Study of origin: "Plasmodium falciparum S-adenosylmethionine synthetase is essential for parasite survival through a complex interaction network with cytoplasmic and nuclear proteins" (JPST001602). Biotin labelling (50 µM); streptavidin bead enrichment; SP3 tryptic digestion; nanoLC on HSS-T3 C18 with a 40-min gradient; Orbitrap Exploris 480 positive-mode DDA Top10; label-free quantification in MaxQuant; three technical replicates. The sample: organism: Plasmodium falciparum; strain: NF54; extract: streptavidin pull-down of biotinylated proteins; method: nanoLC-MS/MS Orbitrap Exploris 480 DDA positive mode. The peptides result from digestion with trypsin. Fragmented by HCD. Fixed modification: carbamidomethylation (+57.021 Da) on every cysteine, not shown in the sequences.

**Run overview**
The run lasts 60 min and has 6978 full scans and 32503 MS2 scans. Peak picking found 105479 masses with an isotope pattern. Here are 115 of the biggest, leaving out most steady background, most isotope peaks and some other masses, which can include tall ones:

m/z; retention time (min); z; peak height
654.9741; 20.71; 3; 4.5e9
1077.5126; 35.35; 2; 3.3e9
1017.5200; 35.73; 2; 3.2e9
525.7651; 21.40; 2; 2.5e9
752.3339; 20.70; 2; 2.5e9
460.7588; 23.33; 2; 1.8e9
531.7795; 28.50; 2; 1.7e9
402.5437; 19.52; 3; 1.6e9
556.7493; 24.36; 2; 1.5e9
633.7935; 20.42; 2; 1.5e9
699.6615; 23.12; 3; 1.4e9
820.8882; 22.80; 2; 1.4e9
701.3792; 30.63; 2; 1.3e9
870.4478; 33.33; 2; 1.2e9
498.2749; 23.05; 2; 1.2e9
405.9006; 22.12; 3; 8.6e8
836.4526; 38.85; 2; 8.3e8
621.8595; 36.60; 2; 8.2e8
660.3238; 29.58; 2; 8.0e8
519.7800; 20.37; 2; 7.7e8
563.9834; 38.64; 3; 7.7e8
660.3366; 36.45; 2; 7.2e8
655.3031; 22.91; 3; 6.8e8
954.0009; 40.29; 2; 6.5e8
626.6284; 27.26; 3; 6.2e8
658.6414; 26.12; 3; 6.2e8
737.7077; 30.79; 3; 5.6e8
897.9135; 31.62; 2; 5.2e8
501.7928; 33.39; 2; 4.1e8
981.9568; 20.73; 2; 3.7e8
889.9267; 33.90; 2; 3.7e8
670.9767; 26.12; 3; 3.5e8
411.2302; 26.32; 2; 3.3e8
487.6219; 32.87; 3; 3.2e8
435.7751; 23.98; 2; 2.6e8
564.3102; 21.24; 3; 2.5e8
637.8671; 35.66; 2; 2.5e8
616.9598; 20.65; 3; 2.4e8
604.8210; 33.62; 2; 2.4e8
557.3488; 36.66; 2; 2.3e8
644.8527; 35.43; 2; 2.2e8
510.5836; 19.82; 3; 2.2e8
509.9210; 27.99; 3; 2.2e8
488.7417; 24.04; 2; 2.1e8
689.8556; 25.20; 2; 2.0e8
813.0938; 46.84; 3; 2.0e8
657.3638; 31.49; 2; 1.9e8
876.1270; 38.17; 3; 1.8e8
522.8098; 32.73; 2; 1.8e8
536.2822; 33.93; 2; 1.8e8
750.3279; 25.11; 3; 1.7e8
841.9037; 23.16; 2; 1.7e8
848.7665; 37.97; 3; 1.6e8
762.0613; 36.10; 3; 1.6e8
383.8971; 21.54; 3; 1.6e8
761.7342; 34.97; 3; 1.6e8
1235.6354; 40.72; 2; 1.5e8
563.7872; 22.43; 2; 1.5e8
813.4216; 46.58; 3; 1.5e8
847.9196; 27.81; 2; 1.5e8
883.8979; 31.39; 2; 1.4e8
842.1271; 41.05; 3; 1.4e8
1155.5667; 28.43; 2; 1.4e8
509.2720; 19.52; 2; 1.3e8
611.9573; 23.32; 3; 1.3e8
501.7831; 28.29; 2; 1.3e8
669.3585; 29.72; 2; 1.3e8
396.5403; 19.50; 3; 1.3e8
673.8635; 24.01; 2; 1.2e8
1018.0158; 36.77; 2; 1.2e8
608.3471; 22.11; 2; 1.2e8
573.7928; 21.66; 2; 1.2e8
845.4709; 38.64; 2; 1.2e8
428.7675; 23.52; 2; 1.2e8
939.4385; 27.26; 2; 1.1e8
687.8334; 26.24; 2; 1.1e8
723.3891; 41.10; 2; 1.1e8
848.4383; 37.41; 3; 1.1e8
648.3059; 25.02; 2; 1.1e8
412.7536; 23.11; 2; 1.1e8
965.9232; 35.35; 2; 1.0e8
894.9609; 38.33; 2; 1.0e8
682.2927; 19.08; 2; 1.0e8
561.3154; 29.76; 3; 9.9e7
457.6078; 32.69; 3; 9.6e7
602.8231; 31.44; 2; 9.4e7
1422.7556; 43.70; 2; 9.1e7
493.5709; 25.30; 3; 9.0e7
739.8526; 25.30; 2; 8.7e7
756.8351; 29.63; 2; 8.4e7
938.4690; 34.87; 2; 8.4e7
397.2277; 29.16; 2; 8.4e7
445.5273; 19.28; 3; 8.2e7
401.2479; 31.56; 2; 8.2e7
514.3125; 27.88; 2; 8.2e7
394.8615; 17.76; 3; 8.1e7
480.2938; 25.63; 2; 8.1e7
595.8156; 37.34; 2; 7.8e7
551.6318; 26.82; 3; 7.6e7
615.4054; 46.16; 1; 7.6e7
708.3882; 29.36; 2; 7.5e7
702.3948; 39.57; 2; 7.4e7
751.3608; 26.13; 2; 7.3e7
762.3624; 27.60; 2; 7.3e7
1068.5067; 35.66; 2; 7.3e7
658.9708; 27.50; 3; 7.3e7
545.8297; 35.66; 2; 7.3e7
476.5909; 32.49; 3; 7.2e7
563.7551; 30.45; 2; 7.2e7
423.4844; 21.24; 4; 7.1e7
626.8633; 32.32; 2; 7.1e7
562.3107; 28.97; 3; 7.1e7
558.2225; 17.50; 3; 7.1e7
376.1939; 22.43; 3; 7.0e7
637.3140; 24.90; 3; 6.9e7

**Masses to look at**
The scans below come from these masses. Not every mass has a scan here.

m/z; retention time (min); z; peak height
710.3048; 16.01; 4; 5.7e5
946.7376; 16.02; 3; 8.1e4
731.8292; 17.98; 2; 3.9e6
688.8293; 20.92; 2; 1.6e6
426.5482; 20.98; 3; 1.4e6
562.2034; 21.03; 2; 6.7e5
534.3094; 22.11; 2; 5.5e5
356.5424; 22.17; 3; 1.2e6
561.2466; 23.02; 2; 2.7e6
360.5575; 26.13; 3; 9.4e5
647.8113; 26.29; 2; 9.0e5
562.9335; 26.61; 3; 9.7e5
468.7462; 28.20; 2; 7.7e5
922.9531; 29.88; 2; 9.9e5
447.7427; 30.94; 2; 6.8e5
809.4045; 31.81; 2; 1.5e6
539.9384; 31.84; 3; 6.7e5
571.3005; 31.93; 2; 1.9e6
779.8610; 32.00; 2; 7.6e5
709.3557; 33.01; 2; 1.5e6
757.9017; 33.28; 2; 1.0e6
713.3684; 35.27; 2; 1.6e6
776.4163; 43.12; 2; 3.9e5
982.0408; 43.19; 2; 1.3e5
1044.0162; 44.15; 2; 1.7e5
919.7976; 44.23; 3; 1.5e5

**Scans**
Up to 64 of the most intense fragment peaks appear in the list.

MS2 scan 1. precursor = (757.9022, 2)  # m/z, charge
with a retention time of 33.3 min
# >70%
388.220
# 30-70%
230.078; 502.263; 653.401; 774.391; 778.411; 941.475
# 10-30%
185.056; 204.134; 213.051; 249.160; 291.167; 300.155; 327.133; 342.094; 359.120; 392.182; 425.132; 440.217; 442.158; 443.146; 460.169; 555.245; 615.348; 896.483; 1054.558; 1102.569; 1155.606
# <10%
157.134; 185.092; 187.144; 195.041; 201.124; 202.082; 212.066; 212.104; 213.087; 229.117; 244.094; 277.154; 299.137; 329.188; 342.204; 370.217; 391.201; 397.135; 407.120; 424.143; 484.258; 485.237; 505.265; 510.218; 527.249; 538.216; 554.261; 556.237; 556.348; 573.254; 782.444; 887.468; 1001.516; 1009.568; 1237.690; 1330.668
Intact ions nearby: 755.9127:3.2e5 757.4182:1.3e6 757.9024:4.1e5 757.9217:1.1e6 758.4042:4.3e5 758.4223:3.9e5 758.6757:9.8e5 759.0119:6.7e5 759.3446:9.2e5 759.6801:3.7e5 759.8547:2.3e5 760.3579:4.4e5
Annotated peaks: {"a2": 157.134, "b3": 300.155, "y3": 329.188, "y7": 774.391, "y8": 887.468, "y9": 1001.516, "y10": 1102.569, "y12": 1330.668}
ID: AIDITNIPFNSPGR (90%)

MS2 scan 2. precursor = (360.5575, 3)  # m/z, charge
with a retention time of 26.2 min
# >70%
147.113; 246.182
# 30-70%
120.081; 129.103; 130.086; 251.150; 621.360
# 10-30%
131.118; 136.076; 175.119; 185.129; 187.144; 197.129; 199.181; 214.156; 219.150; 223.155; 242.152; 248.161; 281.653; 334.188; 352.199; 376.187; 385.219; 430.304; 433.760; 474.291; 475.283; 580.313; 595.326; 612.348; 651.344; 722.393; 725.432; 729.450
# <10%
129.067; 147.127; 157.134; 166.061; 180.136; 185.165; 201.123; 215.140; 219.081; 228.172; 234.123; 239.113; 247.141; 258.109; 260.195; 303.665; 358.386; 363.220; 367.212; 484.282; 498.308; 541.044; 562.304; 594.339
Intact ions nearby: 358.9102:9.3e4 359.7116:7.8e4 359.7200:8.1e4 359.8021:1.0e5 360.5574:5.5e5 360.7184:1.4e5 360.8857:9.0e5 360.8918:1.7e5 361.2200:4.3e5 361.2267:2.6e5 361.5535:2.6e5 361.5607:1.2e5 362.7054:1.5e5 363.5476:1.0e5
Annotated peaks: {"y1-H2O": 129.103, "y1-NH3": 130.086, "y1": 147.113, "a2": 214.156, "b2": 242.152, "y2": 248.161, "y6²⁺": 363.220, "y3-H2O": 367.212, "y3": 385.219, "y8-NH3²⁺": 475.283, "y4": 498.308, "y5-H2O": 594.339, "y5-NH3": 595.326, "y5": 612.348, "y6": 725.432}
ID: IQILNIHTK (99%)
Further peaks fit a co-eluting peptide: TLHIDAAIVK, charge 3, m/z 360.89; its peaks: b2 215.140, y2 246.182, b3 352.199, y4 430.304, b5 580.313, b6 651.344, y7 729.450

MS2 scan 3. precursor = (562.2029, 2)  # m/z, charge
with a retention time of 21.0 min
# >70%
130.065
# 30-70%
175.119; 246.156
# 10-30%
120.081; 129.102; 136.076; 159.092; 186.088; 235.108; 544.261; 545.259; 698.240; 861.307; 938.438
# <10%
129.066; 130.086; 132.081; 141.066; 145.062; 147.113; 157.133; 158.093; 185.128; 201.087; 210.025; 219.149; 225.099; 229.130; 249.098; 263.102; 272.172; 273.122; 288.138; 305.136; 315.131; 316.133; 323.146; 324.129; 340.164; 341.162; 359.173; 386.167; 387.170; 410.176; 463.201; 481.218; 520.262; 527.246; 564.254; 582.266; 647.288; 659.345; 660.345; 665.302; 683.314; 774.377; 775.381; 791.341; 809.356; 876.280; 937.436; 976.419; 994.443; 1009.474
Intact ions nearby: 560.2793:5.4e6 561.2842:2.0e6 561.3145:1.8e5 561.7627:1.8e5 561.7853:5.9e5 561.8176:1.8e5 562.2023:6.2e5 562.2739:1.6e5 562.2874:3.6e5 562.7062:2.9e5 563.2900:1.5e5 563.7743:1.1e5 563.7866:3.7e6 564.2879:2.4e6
Annotated peaks: none made
ID: unidentified

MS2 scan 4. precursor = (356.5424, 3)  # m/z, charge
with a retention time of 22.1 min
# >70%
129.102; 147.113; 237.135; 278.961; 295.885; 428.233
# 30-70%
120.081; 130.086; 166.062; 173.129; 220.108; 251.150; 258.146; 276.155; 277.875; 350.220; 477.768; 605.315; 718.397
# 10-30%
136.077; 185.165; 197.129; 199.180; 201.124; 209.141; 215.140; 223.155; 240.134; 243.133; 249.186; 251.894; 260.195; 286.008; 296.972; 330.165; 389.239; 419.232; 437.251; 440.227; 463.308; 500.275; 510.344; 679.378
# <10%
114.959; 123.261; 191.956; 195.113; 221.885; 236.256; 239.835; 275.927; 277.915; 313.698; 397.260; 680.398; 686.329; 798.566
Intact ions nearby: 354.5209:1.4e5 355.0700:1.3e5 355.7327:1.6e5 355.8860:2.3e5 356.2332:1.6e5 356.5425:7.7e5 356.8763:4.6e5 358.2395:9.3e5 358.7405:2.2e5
Annotated peaks: {"y1-H2O": 129.102, "y1-NH3": 130.086, "y1": 147.113, "a2": 185.165, "y2-H2O": 258.146, "y2": 276.155, "internal LSE": 330.165, "b3": 350.220, "y3": 389.239, "y7-H2O²⁺": 419.232, "y7²⁺": 428.233, "internal VHLS": 437.251, "b4": 463.308, "y8²⁺": 477.768, "y4-H2O": 500.275, "y5": 605.315, "b6": 679.378, "y6": 718.397}
ID: LVHLSEIEK (99%)

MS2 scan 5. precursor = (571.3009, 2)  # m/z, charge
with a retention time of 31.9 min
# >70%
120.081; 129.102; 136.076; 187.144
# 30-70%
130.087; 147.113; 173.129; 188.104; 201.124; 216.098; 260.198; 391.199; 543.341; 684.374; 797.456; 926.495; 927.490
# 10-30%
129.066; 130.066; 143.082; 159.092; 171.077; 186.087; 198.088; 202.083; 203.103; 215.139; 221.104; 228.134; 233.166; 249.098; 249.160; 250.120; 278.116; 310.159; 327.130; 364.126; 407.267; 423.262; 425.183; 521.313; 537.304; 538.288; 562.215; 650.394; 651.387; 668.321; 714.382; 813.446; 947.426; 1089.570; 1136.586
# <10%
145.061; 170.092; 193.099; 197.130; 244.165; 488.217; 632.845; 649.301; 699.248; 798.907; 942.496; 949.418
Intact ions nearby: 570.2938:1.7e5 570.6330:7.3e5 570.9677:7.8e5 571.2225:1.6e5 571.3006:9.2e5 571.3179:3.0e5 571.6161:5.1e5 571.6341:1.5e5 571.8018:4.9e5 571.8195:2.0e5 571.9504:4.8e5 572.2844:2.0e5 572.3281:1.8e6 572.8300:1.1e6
Annotated peaks: {"immonium F": 120.081, "y1-H2O": 129.102, "y1-NH3": 130.087, "immonium Y": 136.076, "y1": 147.113, "a2": 188.104, "b2-H2O": 198.088, "b2": 216.098, "y2": 260.198, "b3-H2O": 327.130, "internal IYN": 391.199, "y3": 407.267, "internal YNF": 425.183, "y4": 521.313, "y5": 684.374, "y6": 797.456, "y7": 926.495}
ID: NTEIYNFLK (99%)

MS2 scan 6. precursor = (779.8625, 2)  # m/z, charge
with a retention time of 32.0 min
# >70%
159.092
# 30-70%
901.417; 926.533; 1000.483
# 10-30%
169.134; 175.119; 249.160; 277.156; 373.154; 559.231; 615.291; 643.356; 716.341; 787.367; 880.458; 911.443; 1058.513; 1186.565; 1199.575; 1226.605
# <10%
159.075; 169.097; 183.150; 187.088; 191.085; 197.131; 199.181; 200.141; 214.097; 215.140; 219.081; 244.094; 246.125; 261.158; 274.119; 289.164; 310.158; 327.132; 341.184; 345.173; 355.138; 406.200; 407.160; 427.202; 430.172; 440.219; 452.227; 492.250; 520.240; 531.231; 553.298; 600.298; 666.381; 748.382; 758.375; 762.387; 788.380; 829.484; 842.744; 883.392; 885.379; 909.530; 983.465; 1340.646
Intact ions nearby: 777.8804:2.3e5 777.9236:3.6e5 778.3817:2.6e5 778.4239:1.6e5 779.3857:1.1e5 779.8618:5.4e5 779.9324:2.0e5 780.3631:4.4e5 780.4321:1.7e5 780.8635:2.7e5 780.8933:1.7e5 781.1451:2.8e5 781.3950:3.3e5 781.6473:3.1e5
Annotated peaks: {"a2": 159.075, "immonium W": 159.092, "y1": 175.119, "y2": 289.164, "internal YY": 327.132, "b3-H2O": 355.138, "b3": 373.154, "y3": 452.227, "b4": 559.231, "y4": 615.291, "y5": 716.341, "y6": 787.367, "y7": 901.417, "y8-NH3": 983.465, "y8": 1000.483, "y9": 1186.565}
ID: ADWWVNATYYNR (99%)

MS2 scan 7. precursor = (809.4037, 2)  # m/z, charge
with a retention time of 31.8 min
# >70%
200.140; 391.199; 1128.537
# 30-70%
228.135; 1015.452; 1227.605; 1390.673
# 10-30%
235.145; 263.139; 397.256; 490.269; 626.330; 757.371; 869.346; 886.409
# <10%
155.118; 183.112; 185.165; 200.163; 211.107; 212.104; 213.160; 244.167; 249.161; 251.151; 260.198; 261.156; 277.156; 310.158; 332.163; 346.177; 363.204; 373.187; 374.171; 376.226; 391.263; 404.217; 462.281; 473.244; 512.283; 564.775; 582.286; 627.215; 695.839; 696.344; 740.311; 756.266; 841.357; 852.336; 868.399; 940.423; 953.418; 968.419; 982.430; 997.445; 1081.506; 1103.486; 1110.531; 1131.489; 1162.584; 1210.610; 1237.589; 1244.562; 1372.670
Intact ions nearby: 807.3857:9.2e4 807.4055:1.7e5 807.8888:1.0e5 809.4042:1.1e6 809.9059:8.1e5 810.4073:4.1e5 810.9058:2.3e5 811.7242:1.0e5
Annotated peaks: {"internal VL-CO": 185.165, "a2": 200.140, "b2-NH3": 211.107, "internal VL": 213.160, "b2": 228.135, "internal YV-CO": 235.145, "internal LY-CO": 249.161, "internal HI": 251.151, "y2": 260.198, "internal YV": 263.139, "internal LY": 277.156, "a3": 363.204, "b3-H2O": 373.187, "b3-NH3": 374.171, "internal LYV": 376.226, "b3": 391.199, "y3": 397.256, "b4-NH3": 473.244, "b4": 490.269, "y4": 512.283, "y9²⁺": 564.775, "y5": 626.330, "y11²⁺": 695.839, "y11²⁺ 13C": 696.344, "y6": 757.371, "y7-H2O": 868.399, "y7": 886.409, "y8-H2O": 997.445, "y8": 1015.452, "y9-H2O": 1110.531, "y9": 1128.537, "y10": 1227.605, "y11-H2O": 1372.670, "y11": 1390.673}
ID: NLYVLEEMNDHIK (99%)

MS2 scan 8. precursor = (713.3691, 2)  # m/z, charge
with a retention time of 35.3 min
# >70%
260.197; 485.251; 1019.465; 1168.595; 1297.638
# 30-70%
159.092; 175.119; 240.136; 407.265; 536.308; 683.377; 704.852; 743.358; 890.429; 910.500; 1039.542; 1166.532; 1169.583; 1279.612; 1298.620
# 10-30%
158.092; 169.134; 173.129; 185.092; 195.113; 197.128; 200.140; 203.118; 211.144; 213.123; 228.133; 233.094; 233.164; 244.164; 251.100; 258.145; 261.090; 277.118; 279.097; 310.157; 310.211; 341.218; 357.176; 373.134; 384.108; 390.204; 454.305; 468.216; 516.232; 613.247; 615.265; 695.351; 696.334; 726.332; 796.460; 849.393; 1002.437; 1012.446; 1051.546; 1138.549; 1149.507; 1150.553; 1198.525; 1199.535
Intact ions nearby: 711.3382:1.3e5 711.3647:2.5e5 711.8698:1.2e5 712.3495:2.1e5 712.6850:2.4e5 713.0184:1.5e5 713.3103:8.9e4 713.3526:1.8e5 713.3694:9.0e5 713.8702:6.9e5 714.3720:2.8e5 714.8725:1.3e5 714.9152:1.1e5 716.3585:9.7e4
Annotated peaks: {"internal NL-CO": 200.140, "internal NL": 228.133, "b2-H2O": 240.136, "b2": 258.145, "y2": 260.197, "internal FE": 277.118, "internal ENL": 357.176, "internal EEN": 373.134, "internal LFE": 390.204, "y3": 407.265, "b4": 516.232, "y4": 536.308, "b5-NH3": 613.247, "y5": 683.377, "p-NH3²⁺": 704.852, "b6-NH3": 726.332, "b6": 743.358, "y6": 796.460, "b7": 890.429, "y7": 910.500, "b8-NH3": 1002.437, "b8": 1019.465, "y8": 1039.542, "a9": 1138.549, "b9-NH3": 1149.507, "b9": 1166.532, "y9": 1168.595, "b10": 1279.612, "y10": 1297.638}
ID: KEEENLFEFLK (99%)

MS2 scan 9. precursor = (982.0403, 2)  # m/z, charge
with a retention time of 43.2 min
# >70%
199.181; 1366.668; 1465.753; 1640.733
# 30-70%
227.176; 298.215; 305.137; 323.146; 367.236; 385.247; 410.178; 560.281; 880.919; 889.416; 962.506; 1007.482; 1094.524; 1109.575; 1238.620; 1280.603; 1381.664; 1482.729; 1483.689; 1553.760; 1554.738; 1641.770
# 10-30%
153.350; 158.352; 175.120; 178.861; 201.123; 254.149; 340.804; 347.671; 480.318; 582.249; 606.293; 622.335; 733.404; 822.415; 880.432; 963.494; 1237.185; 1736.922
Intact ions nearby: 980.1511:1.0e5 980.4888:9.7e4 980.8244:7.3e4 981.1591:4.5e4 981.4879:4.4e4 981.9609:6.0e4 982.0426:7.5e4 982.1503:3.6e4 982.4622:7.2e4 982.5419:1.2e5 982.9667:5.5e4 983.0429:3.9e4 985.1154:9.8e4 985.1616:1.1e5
Annotated peaks: none made
ID: unassigned
A peptide near this m/z would explain some peaks: NAHSATTWSGQYVGGAEAR, charge 2, m/z 981.96; its peaks: y1 175.120, b3 323.146, b4 410.178, y6 560.281, y8 822.415, y11 1094.524, y12 1280.603

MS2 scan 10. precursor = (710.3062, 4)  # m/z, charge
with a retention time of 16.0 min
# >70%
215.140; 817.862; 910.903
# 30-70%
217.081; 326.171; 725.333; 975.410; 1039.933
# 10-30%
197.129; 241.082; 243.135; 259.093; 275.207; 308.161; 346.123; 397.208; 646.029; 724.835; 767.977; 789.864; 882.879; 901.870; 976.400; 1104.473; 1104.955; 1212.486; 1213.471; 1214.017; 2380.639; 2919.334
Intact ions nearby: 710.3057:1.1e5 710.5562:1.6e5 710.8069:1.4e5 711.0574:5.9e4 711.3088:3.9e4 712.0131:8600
Annotated peaks: {"a2": 215.140, "internal SE": 217.081, "internal EE-H2O": 241.082, "b2": 243.135, "internal EE": 259.093, "y2": 275.207, "b3-H2O": 326.171, "internal SEE": 346.123, "b4-H2O": 397.208, "y12²⁺": 724.835, "y14²⁺": 817.862, "y16-H2O²⁺": 901.870, "y16²⁺": 910.903, "y17²⁺": 975.410, "y18²⁺": 1039.933, "y19²⁺": 1104.473, "y21²⁺": 1212.486}
ID: EITASEEEEGEGEGEREGEEEEEKK (90%)

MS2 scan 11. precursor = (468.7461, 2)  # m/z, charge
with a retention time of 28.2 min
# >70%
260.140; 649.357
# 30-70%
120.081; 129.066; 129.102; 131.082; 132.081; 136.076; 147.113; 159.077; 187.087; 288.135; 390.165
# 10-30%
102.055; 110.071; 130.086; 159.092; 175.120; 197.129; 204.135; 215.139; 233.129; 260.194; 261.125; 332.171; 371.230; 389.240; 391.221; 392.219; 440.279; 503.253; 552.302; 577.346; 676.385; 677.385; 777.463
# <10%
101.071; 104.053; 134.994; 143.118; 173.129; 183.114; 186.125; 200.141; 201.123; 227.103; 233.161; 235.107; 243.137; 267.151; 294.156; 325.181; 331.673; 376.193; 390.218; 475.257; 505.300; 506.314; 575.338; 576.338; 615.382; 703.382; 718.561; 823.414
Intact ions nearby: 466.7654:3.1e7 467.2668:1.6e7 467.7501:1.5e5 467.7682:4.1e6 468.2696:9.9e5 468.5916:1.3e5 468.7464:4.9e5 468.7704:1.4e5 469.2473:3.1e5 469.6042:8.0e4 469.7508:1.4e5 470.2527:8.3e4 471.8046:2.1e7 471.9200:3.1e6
Annotated peaks: {"immonium E": 102.055, "y1-H2O": 129.102, "y1-NH3": 130.086, "immonium Y": 136.076, "y1": 147.113, "immonium W": 159.092, "a2": 260.140, "y2": 260.194, "b2": 288.135, "y5²⁺": 325.181, "y3-H2O": 371.230, "y3": 389.240, "internal PYE": 390.165, "internal PYEL": 503.253, "y4": 552.302, "y5": 649.357}
ID: TWPYELK (99%)

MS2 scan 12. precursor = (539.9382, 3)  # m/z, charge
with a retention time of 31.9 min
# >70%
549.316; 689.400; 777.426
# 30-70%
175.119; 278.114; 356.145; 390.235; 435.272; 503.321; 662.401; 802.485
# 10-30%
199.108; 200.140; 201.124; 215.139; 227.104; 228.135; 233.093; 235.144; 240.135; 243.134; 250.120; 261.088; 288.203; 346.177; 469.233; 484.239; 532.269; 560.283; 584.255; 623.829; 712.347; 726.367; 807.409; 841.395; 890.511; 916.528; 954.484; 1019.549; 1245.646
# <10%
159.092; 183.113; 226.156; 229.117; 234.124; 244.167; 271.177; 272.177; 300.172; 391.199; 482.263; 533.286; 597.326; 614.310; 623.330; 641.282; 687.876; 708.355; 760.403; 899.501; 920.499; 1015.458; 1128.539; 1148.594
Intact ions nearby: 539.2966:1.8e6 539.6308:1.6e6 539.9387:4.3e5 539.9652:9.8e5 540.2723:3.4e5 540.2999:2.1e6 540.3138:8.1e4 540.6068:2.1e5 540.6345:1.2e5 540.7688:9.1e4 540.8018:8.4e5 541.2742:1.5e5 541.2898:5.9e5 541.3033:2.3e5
The same neutral mass as scan 7, at another charge and at about the same time. Shared peaks include scan 7's b2, b3, y8 and y9.
Annotated peaks: {"a2": 200.140, "b2": 228.135, "b3": 391.199, "y10²⁺": 614.310, "y8": 1015.458, "y9": 1128.539}
ID: NLYVLEEMNDHIK (90%)
Further peaks fit a co-eluting peptide: IEKPEEIDINFIR, charge 3, m/z 539.30; its peaks: y1 175.119, b2 243.134, y2 288.203, y3 435.272, y4 549.316, b5 597.326, y5 662.401, b6 726.367, y6 777.426, y7 890.511, b8 954.484, y9 1148.594, y10 1245.646

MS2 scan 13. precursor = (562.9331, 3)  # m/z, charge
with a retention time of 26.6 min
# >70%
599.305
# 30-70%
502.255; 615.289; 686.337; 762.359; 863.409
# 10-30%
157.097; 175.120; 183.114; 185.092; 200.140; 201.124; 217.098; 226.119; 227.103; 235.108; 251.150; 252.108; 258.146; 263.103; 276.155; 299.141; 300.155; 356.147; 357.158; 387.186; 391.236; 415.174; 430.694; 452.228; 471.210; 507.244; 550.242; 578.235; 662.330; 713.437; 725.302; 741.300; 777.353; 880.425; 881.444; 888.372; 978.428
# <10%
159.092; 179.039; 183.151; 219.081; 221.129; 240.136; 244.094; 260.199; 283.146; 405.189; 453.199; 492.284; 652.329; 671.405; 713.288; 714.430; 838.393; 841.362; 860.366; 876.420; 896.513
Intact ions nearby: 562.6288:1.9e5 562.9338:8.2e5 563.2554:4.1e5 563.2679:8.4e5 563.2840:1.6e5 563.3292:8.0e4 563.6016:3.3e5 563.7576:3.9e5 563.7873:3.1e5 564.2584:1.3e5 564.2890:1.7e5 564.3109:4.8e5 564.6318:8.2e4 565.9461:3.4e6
Annotated peaks: {"y2-H2O": 258.146, "y2": 276.155, "a2": 299.141, "y5²⁺": 300.155, "internal PEE": 356.147, "y3-H2O": 387.186, "internal YNH": 415.174, "internal PPEE": 453.199, "y4": 502.255, "a4": 550.242, "b4": 578.235, "y5": 599.305, "y10-NH3²⁺": 615.289, "y6": 686.337, "b5": 741.300, "y12²⁺": 762.359, "b6": 888.372}
ID: YYNHYFLSPPEEK (99%)

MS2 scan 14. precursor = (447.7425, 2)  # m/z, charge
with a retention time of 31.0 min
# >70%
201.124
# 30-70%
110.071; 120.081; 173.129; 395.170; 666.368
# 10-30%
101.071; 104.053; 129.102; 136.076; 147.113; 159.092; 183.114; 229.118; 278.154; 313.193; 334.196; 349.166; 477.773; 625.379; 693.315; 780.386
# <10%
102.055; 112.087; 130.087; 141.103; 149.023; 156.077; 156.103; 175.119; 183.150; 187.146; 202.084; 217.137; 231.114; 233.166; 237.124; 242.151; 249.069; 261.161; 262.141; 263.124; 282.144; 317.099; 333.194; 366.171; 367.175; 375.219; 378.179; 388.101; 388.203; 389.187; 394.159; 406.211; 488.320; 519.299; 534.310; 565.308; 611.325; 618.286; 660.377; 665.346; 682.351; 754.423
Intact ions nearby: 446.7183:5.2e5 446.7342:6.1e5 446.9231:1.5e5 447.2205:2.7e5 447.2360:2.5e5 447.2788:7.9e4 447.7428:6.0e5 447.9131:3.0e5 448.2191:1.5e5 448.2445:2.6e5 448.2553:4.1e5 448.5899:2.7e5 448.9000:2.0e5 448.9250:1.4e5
Annotated peaks: {"immonium Q": 101.071, "immonium M": 104.053, "immonium F": 120.081, "y1-H2O": 129.102, "y1-NH3": 130.087, "y1": 147.113, "a2": 201.124, "b2": 229.118, "y2": 278.154, "y3-H2O": 388.203, "y3-NH3": 389.187, "y3": 406.211, "y4": 519.299, "y5": 666.368}
ID: DIFLQMK (99%)

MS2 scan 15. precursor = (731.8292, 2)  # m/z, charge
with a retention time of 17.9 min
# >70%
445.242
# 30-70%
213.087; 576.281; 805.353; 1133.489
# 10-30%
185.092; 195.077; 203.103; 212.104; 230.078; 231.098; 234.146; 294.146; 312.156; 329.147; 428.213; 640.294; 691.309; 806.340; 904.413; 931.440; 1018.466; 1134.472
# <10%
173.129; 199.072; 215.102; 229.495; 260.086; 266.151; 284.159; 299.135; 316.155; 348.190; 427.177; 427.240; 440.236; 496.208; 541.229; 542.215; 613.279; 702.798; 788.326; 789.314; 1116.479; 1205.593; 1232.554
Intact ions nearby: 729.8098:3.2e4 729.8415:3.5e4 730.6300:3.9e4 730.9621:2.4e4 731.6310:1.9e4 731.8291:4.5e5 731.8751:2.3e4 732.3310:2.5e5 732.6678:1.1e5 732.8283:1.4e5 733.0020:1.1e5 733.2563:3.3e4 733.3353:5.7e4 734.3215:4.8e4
Annotated peaks: {"a2": 203.103, "internal PN": 212.104, "b2-H2O": 213.087, "internal VD": 215.102, "internal DN": 230.078, "b2": 231.098, "y2": 234.146, "internal PNS": 299.135, "b3-H2O": 312.156, "internal VDN": 329.147, "y3": 348.190, "y4-NH3": 428.213, "y4": 445.242, "b5-H2O": 541.229, "b5-NH3": 542.215, "y5": 576.281, "b6-H2O": 640.294, "y6": 691.309, "y7-NH3": 788.326, "y7": 805.353, "y8": 904.413, "y9": 1018.466, "y10": 1133.489, "y11": 1232.554}
ID: ETVDNVNDMPNSK (99%)

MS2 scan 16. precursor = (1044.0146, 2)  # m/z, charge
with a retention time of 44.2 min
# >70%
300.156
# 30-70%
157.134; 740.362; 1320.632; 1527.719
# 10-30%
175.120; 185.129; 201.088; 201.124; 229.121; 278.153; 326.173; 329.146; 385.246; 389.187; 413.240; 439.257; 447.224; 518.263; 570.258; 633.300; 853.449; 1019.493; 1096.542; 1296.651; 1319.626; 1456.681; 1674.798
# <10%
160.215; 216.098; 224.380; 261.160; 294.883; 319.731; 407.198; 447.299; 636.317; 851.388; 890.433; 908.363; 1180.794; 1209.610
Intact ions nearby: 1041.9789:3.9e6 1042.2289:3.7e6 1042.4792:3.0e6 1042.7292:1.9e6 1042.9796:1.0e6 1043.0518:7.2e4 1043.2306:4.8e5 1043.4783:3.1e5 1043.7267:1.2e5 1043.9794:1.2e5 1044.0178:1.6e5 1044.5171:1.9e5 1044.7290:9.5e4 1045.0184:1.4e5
Annotated peaks: {"a2": 157.134, "b2": 185.129, "internal SL": 201.124, "internal ID": 229.121, "internal IF": 261.160, "y2": 278.153, "b3": 300.156, "a4": 385.246, "y3-H2O": 389.187, "y3": 407.198, "b4": 413.240, "internal DIFA": 447.224, "y4": 570.258, "y6": 740.362, "y7": 853.449, "y9": 1096.542, "y10": 1209.610, "y11": 1296.651, "y12": 1456.681, "y13": 1527.719, "y14": 1674.798}
ID: AIDIFACSLDQIGLYEMK (99%)

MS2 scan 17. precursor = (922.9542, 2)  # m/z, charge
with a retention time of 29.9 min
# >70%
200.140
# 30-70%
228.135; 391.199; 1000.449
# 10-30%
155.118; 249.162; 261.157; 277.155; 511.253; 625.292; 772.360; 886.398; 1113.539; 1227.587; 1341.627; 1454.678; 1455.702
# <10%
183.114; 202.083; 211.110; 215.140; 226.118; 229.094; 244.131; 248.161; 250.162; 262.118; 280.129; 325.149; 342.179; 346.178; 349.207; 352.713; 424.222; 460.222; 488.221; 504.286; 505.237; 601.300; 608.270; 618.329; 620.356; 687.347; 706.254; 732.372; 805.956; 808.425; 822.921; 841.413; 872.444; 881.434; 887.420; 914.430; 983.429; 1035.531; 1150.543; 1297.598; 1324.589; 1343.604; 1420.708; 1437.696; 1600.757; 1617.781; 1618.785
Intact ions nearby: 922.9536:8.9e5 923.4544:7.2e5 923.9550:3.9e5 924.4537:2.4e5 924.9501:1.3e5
Annotated peaks: {"a2": 200.140, "internal NS": 202.083, "b2-NH3": 211.110, "b2": 228.135, "internal NN": 229.094, "y2-NH3": 244.131, "internal IY-CO": 249.162, "y2": 261.157, "internal NF": 262.118, "internal IY": 277.155, "internal LNN": 342.179, "b3": 391.199, "y3": 424.222, "b4": 504.286, "y4": 511.253, "b5-NH3": 601.300, "y5-NH3": 608.270, "b5": 618.329, "y5": 625.292, "b6": 732.372, "y6": 772.360, "y7": 886.398, "p-NH3²⁺": 914.430, "y8-NH3": 983.429, "y8": 1000.449, "y9": 1113.539, "y10": 1227.587, "y11-NH3": 1324.589, "y11": 1341.627, "y12-NH3": 1437.696, "y13-NH3": 1600.757, "y13": 1617.781, "y13 13C": 1618.785}
ID: NIYLNNINNFNSYNK (99%)

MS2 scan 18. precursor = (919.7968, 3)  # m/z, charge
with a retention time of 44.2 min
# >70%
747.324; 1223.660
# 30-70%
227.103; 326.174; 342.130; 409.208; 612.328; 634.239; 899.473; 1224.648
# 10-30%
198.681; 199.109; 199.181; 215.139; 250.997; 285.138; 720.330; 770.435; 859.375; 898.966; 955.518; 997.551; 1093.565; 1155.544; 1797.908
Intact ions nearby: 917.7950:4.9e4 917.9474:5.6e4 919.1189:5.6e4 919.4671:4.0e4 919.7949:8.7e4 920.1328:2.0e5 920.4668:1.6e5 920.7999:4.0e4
Annotated peaks: {"b2": 215.139, "internal PLD": 326.174, "internal PED": 342.130, "y10²⁺": 612.328, "internal PEDYE": 634.239, "internal PENIHE": 720.330, "internal PEDYEL": 747.324, "y6": 770.435, "y15²⁺": 898.966, "y15²⁺ 13C": 899.473, "y16²⁺": 955.518, "y8": 997.551, "y10": 1223.660}
ID: TLPEDYELPLDTFPENIHEILMK (90%)

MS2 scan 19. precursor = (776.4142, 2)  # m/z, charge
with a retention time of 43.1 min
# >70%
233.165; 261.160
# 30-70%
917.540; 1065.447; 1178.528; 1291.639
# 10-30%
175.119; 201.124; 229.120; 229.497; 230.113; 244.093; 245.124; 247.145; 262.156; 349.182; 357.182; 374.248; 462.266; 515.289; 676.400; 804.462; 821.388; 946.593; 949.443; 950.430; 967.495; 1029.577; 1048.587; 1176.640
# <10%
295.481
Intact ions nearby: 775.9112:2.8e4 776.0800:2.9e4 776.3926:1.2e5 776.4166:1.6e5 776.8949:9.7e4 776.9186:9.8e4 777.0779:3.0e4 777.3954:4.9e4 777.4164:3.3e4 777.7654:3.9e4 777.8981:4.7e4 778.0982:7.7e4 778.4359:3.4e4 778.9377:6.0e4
Annotated peaks: {"y1": 175.119, "internal IS": 201.124, "internal LD": 229.120, "internal QT": 230.113, "a2": 233.165, "internal DQ": 244.093, "y2-NH3": 245.124, "b2": 261.160, "y3": 349.182, "y4": 462.266, "y6": 676.400, "y7": 804.462, "y8": 917.540, "y9": 1048.587, "y10": 1176.640}
ID: FLDQMLQTIISSR (99%)
Further peaks fit a co-eluting peptide: LFILDEADEMLSR, charge 2, m/z 776.39; its peaks: y7 821.388, y8 950.430, y9 1065.447, y10 1178.528

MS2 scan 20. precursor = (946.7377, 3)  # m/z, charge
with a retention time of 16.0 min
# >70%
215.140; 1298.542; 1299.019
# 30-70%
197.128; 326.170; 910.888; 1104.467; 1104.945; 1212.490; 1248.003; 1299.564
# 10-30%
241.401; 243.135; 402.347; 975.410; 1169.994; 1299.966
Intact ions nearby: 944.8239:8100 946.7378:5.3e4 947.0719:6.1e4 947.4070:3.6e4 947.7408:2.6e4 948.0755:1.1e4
Same neutral mass as scan 10, at another charge and at about the same time. Shared peaks include scan 10's b2, y16²⁺, y17²⁺, y19²⁺ and y21²⁺.
Annotated peaks: {"a2": 215.140, "b2": 243.135, "b3-H2O": 326.170, "y16²⁺": 910.888, "y17²⁺": 975.410, "y19²⁺": 1104.467, "y21²⁺": 1212.490, "y22²⁺": 1248.003, "y23²⁺": 1298.542}
ID: EITASEEEEGEGEGEREGEEEEEKK (90%)

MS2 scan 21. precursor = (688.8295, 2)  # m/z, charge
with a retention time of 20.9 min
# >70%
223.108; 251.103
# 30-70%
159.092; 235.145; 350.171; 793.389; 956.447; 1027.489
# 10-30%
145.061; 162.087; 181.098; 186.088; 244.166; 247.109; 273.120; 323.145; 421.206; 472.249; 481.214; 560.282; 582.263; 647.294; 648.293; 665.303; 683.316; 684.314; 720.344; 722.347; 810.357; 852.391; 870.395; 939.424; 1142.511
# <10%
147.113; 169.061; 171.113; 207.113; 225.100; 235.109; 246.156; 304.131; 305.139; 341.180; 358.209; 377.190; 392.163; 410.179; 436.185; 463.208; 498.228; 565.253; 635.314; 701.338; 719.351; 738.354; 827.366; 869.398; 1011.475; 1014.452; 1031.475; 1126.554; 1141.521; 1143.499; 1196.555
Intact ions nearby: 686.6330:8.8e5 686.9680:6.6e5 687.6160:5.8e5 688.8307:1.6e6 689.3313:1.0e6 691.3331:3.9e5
Annotated peaks: {"y1": 147.113, "internal VA": 171.113, "internal AY-CO": 207.113, "a2": 223.108, "internal AY": 235.109, "y2": 244.166, "b2": 251.103, "y3-NH3": 341.180, "b3": 350.171, "y3": 358.209, "b4": 421.206, "internal ASYN": 436.185, "y4": 472.249, "y5": 635.314, "y6": 722.347, "y7": 793.389, "y8-NH3": 939.424, "y8": 956.447, "y9": 1027.489, "y10": 1126.554}
ID: SYVAYASYNNPK (99%)

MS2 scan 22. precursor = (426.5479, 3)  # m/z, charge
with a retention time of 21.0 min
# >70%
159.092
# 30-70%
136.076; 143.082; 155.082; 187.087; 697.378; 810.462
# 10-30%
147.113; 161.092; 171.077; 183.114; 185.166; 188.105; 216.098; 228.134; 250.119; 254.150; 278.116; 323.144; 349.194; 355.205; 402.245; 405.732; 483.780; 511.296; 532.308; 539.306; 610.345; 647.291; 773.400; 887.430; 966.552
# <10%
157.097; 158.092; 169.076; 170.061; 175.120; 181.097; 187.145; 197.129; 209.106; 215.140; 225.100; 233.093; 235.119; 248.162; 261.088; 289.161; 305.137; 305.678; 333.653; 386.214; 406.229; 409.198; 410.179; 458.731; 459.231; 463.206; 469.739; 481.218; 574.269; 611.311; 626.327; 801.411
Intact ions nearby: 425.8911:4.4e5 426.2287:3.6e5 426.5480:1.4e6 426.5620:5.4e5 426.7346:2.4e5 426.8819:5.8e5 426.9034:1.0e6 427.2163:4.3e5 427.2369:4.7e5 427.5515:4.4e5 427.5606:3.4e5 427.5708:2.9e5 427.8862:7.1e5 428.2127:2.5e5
Annotated peaks: {"immonium Y": 136.076, "y1": 147.113, "b2": 228.134, "y4": 511.296, "y9-NH3²⁺": 574.269, "y5": 626.327, "y6": 773.400, "y7": 887.430}
ID: LNYNFDHVQK (90%)

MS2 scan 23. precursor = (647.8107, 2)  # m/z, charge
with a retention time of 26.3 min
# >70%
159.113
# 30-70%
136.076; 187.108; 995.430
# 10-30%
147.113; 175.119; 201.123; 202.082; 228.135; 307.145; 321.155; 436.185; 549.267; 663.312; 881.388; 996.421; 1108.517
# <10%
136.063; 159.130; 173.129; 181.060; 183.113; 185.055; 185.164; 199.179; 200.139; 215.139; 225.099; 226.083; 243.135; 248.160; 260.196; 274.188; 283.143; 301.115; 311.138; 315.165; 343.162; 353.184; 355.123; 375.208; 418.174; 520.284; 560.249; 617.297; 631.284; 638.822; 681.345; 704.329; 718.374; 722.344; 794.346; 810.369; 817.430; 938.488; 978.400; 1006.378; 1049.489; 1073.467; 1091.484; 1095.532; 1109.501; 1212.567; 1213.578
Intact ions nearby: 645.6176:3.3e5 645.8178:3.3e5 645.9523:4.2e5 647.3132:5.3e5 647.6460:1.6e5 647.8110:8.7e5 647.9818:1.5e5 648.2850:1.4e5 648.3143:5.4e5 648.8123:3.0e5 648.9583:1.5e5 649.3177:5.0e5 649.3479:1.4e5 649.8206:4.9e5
Annotated peaks: {"y1": 147.113, "a2": 159.113, "b2": 187.108, "internal LN-CO": 200.139, "internal NS": 202.082, "internal LE-CO": 215.139, "internal LN": 228.135, "internal LE": 243.135, "y2": 307.145, "internal LNS": 315.165, "y3-H2O": 418.174, "y3": 436.185, "y4": 549.267, "y5": 663.312, "y6": 794.346, "y7": 881.388, "y8-NH3": 978.400, "y8": 995.430, "y9-NH3": 1091.484, "y9": 1108.517}
ID: SVLNSMNLECK (99%)

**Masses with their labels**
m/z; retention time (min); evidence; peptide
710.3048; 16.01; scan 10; EITASEEEEGEGEGEREGEEEEEKK
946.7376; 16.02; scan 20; EITASEEEEGEGEGEREGEEEEEKK
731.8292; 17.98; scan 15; ETVDNVNDMPNSK
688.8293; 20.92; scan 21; SYVAYASYNNPK
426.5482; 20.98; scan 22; LNYNFDHVQK
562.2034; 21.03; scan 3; not assigned
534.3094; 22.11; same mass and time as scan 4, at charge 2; LVHLSEIEK
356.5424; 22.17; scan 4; LVHLSEIEK
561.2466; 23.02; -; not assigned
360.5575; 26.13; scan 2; IQILNIHTK
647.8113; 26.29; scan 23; SVLNSMNLECK
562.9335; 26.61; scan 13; YYNHYFLSPPEEK
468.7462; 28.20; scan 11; TWPYELK
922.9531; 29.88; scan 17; NIYLNNINNFNSYNK
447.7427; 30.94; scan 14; DIFLQMK
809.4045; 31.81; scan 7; NLYVLEEMNDHIK
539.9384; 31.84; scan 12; NLYVLEEMNDHIK
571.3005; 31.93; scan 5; NTEIYNFLK
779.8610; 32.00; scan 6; ADWWVNATYYNR
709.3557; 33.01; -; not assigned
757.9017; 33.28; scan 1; AIDITNIPFNSPGR
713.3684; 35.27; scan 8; KEEENLFEFLK
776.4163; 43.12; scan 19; FLDQMLQTIISSR
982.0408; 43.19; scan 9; not assigned
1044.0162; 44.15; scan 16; AIDIFACSLDQIGLYEMK
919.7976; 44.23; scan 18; TLPEDYELPLDTFPENIHEILMK